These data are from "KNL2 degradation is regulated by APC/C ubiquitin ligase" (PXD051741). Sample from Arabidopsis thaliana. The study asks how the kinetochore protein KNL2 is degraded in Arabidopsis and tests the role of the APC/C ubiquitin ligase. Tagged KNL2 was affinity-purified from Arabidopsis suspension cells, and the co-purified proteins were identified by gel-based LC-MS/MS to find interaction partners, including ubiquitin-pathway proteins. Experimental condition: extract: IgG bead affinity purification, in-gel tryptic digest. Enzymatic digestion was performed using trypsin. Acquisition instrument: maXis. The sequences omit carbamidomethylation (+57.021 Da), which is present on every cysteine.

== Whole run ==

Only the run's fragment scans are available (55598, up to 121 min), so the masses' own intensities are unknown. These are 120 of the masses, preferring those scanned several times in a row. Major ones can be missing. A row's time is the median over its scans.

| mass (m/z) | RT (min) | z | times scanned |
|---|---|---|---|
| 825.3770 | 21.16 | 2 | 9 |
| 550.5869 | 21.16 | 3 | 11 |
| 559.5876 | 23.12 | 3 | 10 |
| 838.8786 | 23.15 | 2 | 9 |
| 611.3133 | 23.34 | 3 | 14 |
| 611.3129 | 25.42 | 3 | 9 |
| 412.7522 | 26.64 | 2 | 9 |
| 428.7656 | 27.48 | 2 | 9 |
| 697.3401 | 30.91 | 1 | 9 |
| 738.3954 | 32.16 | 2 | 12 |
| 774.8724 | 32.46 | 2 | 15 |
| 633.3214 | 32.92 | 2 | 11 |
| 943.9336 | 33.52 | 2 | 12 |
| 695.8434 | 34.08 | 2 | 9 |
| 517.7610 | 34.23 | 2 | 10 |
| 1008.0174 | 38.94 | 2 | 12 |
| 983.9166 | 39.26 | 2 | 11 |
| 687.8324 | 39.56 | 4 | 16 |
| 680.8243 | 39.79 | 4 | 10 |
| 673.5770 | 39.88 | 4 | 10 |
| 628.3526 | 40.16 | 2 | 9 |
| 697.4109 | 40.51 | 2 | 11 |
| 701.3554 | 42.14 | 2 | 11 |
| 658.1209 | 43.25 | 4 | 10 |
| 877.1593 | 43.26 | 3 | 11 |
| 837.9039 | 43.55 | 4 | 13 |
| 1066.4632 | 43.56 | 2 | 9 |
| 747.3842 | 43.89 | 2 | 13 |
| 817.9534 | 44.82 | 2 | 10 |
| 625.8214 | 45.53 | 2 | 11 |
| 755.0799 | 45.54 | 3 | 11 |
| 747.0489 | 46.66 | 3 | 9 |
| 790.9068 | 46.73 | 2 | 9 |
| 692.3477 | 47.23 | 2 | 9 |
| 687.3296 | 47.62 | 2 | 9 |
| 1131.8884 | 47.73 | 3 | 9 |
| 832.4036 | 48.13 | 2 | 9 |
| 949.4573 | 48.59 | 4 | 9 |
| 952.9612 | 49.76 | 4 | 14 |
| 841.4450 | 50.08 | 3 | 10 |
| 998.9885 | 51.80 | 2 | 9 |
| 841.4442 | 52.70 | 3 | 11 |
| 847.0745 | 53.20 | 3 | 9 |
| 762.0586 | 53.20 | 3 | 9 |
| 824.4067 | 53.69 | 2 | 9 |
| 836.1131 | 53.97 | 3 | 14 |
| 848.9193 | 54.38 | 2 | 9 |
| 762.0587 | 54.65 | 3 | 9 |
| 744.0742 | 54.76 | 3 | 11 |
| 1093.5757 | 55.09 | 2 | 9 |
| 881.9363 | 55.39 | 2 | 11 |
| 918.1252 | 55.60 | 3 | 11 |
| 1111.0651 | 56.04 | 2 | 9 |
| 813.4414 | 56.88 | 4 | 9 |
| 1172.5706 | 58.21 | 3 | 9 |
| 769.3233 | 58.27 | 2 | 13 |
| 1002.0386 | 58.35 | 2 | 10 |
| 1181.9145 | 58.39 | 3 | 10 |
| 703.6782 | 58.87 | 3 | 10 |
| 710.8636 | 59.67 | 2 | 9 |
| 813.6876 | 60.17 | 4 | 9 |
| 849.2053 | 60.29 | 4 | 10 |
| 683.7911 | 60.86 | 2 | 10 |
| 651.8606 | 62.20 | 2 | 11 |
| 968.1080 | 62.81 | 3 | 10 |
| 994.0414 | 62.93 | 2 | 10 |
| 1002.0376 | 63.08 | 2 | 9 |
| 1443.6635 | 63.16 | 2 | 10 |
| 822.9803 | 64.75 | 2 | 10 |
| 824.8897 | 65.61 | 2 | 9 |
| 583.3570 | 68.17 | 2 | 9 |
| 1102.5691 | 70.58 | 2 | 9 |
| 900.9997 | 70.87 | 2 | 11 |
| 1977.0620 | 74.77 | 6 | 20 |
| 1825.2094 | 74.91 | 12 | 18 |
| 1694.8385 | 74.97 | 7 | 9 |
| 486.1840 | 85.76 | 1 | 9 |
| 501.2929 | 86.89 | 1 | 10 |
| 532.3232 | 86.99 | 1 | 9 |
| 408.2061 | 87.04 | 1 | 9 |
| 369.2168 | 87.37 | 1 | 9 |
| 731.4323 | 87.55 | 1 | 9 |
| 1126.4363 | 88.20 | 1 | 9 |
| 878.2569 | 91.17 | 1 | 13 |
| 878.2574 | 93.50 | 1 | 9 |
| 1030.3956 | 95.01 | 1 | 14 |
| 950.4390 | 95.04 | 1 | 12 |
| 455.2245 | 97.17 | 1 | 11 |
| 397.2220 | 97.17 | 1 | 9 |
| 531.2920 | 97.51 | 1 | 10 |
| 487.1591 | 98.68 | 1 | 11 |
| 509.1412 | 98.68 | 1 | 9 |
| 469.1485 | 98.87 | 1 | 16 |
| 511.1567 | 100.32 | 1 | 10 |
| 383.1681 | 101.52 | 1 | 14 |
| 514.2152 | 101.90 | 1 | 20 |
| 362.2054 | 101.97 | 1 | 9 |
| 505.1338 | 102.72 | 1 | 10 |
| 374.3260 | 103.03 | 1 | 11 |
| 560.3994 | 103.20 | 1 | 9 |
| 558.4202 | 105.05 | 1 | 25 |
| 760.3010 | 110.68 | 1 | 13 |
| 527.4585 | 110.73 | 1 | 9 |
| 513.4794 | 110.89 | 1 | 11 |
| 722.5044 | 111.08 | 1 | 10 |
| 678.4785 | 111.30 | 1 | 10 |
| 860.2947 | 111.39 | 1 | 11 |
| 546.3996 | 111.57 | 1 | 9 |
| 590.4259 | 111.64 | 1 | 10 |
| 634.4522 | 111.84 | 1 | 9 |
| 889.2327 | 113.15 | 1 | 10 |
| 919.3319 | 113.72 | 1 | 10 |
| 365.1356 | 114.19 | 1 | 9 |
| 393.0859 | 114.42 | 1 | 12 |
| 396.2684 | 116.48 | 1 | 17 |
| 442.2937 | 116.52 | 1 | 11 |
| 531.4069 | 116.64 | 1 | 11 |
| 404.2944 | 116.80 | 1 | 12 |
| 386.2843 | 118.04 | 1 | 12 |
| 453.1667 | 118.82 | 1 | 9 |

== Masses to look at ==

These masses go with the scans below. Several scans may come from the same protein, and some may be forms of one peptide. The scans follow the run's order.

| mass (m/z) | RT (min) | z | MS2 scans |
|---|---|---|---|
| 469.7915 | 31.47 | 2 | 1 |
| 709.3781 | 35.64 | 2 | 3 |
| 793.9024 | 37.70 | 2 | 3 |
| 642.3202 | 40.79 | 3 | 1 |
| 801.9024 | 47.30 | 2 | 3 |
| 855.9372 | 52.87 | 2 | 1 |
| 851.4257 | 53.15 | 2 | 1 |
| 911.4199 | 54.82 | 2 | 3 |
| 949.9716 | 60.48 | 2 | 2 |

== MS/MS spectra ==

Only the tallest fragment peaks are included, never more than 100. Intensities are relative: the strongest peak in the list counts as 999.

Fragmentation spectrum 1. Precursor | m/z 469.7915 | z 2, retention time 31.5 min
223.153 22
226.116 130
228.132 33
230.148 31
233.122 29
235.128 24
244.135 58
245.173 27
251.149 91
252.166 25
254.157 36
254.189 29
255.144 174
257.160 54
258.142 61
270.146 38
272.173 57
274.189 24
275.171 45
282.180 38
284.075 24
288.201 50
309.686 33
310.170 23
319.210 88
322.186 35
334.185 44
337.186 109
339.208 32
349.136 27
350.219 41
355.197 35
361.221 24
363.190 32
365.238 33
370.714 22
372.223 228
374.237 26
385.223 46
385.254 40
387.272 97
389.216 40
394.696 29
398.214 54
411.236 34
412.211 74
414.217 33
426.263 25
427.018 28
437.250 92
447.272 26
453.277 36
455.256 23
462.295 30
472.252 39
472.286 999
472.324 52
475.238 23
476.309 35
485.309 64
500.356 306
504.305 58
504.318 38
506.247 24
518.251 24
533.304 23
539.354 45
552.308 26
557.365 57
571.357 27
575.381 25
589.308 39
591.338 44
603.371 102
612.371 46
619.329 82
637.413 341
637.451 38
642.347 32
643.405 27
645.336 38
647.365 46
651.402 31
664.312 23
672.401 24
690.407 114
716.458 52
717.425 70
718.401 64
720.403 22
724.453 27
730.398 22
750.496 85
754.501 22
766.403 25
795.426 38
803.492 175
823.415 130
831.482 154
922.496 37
Fragment assignments:
| m/z | ion |
|---|---|
| 500.356 | y(4) |
| 387.272 | y(3) |
| 257.160 | y(2)-NH3 |
| 552.308 | b(5) |
| 274.189 | y(2) |
Likeliest peptide: HSLTLLVR
Est. probability: 0.85
Alternative assignments: something else [0.15]
Protein: Cysteine/Histidine-rich C1 domain family protein (DL3531C, F4JIJ2)

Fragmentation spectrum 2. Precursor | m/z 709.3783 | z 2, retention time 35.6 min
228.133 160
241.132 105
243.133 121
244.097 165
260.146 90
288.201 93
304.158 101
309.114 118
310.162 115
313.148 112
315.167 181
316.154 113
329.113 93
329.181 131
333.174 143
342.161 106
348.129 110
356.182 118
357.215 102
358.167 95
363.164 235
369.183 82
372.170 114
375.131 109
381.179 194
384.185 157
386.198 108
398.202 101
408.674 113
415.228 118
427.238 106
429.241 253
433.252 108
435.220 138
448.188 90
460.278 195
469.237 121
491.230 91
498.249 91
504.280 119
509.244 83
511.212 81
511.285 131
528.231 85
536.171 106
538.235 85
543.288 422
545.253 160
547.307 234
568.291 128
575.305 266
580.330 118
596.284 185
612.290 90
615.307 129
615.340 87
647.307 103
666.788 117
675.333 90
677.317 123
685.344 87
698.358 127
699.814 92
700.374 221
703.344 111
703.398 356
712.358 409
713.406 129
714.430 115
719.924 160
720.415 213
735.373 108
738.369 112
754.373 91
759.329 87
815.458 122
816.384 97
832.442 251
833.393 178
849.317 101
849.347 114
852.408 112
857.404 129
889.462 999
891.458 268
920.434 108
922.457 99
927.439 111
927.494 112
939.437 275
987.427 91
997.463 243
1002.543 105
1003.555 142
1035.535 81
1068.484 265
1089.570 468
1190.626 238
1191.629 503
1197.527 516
Fragment assignments:
| m/z | ion |
|---|---|
| 889.462 | y(9) |
| 1089.570 | y(11) |
| 703.398 | y(7) |
| 832.442 | y(8) |
| 1190.626 | y(12) |
| 547.307 | y(5) |
| 700.374 | p-H2O²⁺ |
| 460.278 | y(4) |
| 228.133 | b(2) |
| 329.181 | b(3) |
| 511.285 | b(5)-H2O |
| 1002.543 | y(10) |
| 357.215 | int GVSL |
| 398.202 | b(4)-H2O |
| 754.373 | b(8)-H2O |
Likeliest peptide: QVTSLGEGVSLEAK
Est. probability: 0.99
Protein: Uncharacterized protein T31B5_80 (T31B5_80, Q9LYV0)

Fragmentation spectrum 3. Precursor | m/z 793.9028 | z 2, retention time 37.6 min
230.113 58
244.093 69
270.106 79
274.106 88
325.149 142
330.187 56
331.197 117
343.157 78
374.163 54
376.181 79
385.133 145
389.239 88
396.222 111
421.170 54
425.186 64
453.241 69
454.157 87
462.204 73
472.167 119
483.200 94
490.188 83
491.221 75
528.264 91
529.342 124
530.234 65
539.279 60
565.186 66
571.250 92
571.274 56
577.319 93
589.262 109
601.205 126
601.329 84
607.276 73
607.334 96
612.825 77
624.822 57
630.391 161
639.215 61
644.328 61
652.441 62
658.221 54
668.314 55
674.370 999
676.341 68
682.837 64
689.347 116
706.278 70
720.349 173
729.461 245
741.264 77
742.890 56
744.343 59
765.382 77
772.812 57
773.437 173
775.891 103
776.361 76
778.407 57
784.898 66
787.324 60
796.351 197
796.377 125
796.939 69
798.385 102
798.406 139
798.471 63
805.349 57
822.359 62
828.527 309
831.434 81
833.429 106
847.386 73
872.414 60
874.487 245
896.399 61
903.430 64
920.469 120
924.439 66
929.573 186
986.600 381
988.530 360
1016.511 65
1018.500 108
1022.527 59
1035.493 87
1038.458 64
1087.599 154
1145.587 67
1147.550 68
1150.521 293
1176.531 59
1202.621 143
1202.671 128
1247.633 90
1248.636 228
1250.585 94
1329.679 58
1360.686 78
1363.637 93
Fragment assignments:
| m/z | ion |
|---|---|
| 986.600 | y(10) |
| 828.527 | y(8) |
| 729.461 | y(7) |
| 929.573 | y(9) |
| 630.391 | y(6) |
| 385.133 | b(4) |
| 1202.671 | y(12) |
| 601.205 | b(6) |
| 529.342 | y(5) |
| 472.167 | b(5) |
| 454.157 | b(5)-H2O |
| 270.106 | b(3) |
| 765.382 | y(15)²⁺ |
| 741.264 | b(8)-H2O |
| 784.898 | p-H2O²⁺ |
| 658.221 | b(7) |
Likeliest peptide: GPDDSEGTVVTGVVVR
Est. probability: 0.99
Protein: Glutathione gamma-glutamylcysteinyltransferase 1 (PCS1, Q9S7Z3)

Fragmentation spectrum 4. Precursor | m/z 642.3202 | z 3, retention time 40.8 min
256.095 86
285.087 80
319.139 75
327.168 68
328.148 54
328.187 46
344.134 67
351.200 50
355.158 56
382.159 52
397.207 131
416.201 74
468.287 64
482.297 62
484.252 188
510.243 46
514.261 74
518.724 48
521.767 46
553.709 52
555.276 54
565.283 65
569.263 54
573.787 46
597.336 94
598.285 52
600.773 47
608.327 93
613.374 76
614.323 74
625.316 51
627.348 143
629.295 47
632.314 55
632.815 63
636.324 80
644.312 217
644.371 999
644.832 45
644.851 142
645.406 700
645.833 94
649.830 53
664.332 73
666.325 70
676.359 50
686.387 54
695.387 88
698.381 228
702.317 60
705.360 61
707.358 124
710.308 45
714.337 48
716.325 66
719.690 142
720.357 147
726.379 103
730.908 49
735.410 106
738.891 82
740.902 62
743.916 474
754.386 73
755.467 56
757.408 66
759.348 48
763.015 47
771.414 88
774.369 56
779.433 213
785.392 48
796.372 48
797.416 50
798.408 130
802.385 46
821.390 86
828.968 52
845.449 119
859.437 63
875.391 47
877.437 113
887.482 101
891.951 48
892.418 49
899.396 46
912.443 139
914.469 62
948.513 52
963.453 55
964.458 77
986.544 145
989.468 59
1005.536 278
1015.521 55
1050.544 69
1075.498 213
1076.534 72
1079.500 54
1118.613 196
Fragment assignments:
| m/z | ion |
|---|---|
| 698.381 | b(6) |
| 627.348 | b(5) |
| 845.449 | b(7) |
| 821.390 | y(6) |
| 636.324 | p-H2O³⁺ |
| 514.261 | b(4) |
| 914.469 | b(8)-H2O |
| 1015.521 | b(9)-H2O |
| 892.418 | y(7) |
| 875.391 | y(7)-NH3 |
Likeliest peptide: RIEDIAFSTANQQFER
Est. probability: 0.90
Protein: RAN GTPase-activating protein 2 (RANGAP2, Q9M651)

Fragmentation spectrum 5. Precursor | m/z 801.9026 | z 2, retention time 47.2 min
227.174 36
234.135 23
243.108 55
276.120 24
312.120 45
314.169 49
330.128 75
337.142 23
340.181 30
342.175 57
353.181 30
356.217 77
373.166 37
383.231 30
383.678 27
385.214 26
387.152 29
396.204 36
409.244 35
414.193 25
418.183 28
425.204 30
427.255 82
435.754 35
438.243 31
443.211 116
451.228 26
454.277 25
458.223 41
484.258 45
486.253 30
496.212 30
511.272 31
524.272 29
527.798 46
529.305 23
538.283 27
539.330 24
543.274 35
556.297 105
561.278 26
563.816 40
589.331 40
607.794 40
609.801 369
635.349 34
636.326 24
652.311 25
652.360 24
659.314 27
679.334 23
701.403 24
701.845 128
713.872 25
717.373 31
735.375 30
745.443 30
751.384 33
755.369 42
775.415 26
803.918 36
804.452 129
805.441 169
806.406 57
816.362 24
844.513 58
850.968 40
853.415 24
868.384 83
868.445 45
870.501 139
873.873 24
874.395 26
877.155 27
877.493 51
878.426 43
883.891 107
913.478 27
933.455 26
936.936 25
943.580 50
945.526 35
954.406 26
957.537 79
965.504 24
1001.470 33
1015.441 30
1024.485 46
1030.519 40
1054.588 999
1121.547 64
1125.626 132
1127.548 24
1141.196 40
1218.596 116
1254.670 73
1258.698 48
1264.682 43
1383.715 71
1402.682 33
Fragment assignments:
| m/z | ion |
|---|---|
| 609.801 | y(12)²⁺ |
| 701.845 | y(14)²⁺ |
| 1218.596 | y(12) |
| 1121.547 | y(11) |
| 1024.485 | y(10) |
| 1402.682 | y(14) |
| 561.278 | y(11)²⁺ |
Likeliest peptide: SLPSPPAIDFSSAEGK
Est. probability: 0.90
Protein: Glutathione gamma-glutamylcysteinyltransferase 1 (PCS1, Q9S7Z3)

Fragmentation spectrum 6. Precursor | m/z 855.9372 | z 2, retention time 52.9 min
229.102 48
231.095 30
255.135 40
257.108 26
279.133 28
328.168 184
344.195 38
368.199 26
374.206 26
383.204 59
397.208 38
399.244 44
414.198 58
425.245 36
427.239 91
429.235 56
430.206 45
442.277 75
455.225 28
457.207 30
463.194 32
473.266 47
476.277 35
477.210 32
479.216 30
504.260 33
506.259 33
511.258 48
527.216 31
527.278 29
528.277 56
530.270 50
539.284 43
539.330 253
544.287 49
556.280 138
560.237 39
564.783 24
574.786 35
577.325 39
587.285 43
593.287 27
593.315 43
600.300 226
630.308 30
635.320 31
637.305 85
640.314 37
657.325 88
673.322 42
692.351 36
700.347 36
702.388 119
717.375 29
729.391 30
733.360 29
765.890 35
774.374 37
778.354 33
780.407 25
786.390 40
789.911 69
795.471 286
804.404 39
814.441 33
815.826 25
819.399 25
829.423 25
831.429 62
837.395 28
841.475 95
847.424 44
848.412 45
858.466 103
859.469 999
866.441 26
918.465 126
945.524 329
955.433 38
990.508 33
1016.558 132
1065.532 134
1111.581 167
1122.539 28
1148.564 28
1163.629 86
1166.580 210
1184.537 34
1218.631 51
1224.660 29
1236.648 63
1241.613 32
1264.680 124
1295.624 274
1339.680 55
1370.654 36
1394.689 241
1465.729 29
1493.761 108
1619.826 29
Fragment assignments:
| m/z | ion |
|---|---|
| 600.300 | b(5) |
| 1111.581 | y(9) |
| 789.911 | b(13)²⁺ |
| 383.204 | y(3) |
| 1339.680 | y(11) |
| 530.270 | y(4) |
| 847.424 | p-NH3²⁺ |
| 955.433 | b(8) |
| 344.195 | a(3) |
| 1224.660 | y(10) |
| 1465.729 | b(12) |
| 733.360 | b(12)²⁺ |
Likeliest peptide: NKEDLPEELIFHIN
Est. probability: 0.80
Alternative assignments: something else [0.20]
Protein: Glutamate decarboxylase 1 (GAD1, Q42521), if the peptide is right

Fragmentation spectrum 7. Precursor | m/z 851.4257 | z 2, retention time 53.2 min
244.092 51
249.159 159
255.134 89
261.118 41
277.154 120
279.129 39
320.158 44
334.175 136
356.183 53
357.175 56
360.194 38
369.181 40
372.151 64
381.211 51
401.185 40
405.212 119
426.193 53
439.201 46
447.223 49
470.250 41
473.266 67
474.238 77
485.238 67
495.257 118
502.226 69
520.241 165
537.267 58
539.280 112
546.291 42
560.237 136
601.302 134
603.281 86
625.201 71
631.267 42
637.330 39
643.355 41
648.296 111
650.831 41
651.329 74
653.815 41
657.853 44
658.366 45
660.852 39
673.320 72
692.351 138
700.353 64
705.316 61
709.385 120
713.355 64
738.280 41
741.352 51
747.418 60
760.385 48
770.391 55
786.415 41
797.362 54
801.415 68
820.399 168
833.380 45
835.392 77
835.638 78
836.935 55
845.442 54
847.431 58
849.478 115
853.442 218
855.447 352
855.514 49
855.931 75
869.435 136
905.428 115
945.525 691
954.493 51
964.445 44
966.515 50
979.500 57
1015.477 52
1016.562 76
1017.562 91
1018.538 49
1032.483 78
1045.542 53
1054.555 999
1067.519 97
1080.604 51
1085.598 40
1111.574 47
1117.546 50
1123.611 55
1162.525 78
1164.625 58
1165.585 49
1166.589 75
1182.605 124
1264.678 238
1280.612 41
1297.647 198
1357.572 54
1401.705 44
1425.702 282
Fragment assignments:
| m/z | ion |
|---|---|
| 1054.555 | y(9) |
| 1425.702 | y(13) |
| 1297.647 | y(11) |
| 520.241 | b(5) |
| 249.159 | a(2) |
| 692.351 | y(6)-NH3 |
| 334.175 | b(3) |
| 1182.605 | y(10) |
| 709.385 | y(6) |
| 277.154 | b(2) |
| 405.212 | b(4) |
| 495.257 | y(4) |
| 648.296 | b(6) |
| 502.226 | b(5)-H2O |
| 713.355 | y(13)²⁺ |
| 372.151 | int GADQ |
| 357.175 | int LGAD |
| 244.092 | int GAD |
| 381.211 | y(3) |
| 1165.585 | y(10)-NH3 |
| 447.223 | int PTFT |
| 631.267 | b(6)-NH3 |
| 470.250 | y(8)-H2O²⁺ |
| 1280.612 | y(11)-NH3 |
Likeliest peptide: YLGADQPTFTLNFSK
Est. probability: 0.99
Protein: Glutamate decarboxylase 1 (GAD1, Q42521) (or a close relative)

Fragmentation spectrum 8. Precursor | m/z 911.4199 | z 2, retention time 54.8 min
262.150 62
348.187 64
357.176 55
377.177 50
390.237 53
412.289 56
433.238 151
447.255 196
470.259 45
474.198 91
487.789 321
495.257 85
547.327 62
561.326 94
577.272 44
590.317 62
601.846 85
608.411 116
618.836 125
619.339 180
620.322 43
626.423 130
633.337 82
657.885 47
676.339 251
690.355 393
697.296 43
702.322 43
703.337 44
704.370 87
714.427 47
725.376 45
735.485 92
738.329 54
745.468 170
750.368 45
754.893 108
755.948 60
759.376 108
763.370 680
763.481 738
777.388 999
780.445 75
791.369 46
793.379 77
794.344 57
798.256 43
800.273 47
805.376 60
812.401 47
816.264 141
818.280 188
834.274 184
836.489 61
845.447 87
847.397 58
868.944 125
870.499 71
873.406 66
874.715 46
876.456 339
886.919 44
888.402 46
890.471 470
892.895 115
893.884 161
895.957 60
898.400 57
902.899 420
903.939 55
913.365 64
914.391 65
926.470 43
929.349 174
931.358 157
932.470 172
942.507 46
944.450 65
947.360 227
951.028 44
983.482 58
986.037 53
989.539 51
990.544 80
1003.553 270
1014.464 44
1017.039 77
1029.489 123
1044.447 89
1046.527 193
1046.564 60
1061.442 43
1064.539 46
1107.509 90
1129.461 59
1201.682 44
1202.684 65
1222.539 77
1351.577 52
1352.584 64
Fragment assignments:
| m/z | ion |
|---|---|
| 1107.509 | y(10) |
| 495.257 | y(5) |
| 1222.539 | y(11) |
| 873.406 | y(8) |
| 944.450 | y(9) |
| 348.187 | y(4) |
| 1352.584 | y(12) 13C |
| 357.176 | b(3) |
| 1351.577 | y(12) |
| 470.259 | b(4) |
| 697.296 | b(6)-NH3 |
Likeliest peptide: LENIEDYAQSYFGSGK selected as M+1
Est. probability: 0.90
Protein: At4g04320 (Q66GJ2)

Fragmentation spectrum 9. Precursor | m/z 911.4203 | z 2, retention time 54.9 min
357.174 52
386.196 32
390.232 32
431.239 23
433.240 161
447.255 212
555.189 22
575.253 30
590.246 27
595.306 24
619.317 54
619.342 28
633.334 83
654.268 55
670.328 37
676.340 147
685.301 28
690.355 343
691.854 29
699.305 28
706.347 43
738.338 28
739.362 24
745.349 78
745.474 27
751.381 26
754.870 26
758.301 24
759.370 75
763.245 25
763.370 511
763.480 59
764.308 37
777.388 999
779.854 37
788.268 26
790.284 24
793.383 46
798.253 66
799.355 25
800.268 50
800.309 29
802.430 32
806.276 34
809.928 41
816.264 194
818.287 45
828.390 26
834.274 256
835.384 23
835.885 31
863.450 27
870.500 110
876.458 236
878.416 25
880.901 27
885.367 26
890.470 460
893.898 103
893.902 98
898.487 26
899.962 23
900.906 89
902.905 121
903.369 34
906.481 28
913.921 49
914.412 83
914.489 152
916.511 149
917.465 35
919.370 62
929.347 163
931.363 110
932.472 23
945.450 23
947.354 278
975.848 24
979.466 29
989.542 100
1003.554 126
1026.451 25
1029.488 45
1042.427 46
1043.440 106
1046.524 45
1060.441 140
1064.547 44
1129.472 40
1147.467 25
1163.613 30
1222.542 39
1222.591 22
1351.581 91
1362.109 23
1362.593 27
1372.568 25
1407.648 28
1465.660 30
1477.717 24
Fragment assignments:
| m/z | ion |
|---|---|
| 1351.581 | y(12) |
| 745.349 | y(7) |
| 357.174 | b(3) |
| 1222.542 | y(11) |
Likeliest peptide: LENIEDYAQSYFGSGK selected as M+1
Est. probability: 0.40
Alternative assignments: something else [0.60]
Protein: At4g04320 (Q66GJ2), if the peptide is right

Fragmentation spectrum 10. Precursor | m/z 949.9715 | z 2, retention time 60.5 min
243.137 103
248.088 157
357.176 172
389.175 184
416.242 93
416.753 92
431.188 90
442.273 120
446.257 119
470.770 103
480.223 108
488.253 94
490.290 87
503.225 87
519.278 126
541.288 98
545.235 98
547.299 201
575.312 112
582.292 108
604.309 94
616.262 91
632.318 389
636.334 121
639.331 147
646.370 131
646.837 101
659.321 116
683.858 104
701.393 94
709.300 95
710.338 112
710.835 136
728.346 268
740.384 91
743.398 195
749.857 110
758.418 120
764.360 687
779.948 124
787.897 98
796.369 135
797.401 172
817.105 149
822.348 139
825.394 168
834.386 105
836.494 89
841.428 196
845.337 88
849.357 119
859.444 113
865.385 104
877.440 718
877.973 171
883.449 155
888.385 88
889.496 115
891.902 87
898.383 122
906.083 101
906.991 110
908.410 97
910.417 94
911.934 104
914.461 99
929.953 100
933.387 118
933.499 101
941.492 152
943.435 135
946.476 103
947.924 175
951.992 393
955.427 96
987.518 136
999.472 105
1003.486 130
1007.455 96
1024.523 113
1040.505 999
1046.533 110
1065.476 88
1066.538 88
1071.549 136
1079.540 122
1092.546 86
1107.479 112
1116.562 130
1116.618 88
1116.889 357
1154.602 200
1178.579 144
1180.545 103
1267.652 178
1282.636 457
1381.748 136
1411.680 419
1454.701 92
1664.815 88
Fragment assignments:
| m/z | ion |
|---|---|
| 1040.505 | y(9) |
| 877.440 | y(8) |
| 764.360 | y(7) |
| 1282.636 | y(11) |
| 1411.680 | y(12) |
| 728.346 | b(7)-H2O |
| 841.428 | b(8)-H2O |
| 797.401 | y(14)-H2O²⁺ |
| 357.176 | b(4)-H2O |
| 519.278 | y(5) |
| 859.444 | b(8) |
Likeliest peptide: SLSSLEELYLMNDGISK
Est. probability: 0.90
Protein: RAN GTPase-activating protein 2 (RANGAP2, Q9M651)

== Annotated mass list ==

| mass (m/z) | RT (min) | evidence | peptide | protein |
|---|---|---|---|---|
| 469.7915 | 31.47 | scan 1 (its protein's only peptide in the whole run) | HSLTLLVR | Cysteine/Histidine-rich C1 domain family protein (F4JIJ2) (rests on one peptide) |
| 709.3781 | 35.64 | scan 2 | QVTSLGEGVSLEAK | Uncharacterized protein T31B5_80 (Q9LYV0) |
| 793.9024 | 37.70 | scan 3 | GPDDSEGTVVTGVVVR | PCS1 |
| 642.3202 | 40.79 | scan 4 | RIEDIAFSTANQQFER | RANGAP2 |
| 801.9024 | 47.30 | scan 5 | SLPSPPAIDFSSAEGK | PCS1 |
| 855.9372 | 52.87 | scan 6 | NKEDLPEELIFHIN (uncertain) | GAD1, if the peptide is right |
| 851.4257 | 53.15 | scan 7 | YLGADQPTFTLNFSK | GAD1 (or a close relative) |
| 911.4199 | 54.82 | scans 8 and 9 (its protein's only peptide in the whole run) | LENIEDYAQSYFGSGK selected as M+1 | At4g04320 (Q66GJ2) (rests on one peptide) |
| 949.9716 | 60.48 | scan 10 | SLSSLEELYLMNDGISK | RANGAP2 |

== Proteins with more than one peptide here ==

- Scans 3 and 5: 2 peptides of Glutathione gamma-glutamylcysteinyltransferase 1 (PCS1, Q9S7Z3). These scans cover residues 10-25 and 369-384 of its 485 residues.
- Scans 4 and 10: 2 peptides of RAN GTPase-activating protein 2 (RANGAP2, Q9M651). These scans cover residues 59-74 and 240-256 of its 545 residues.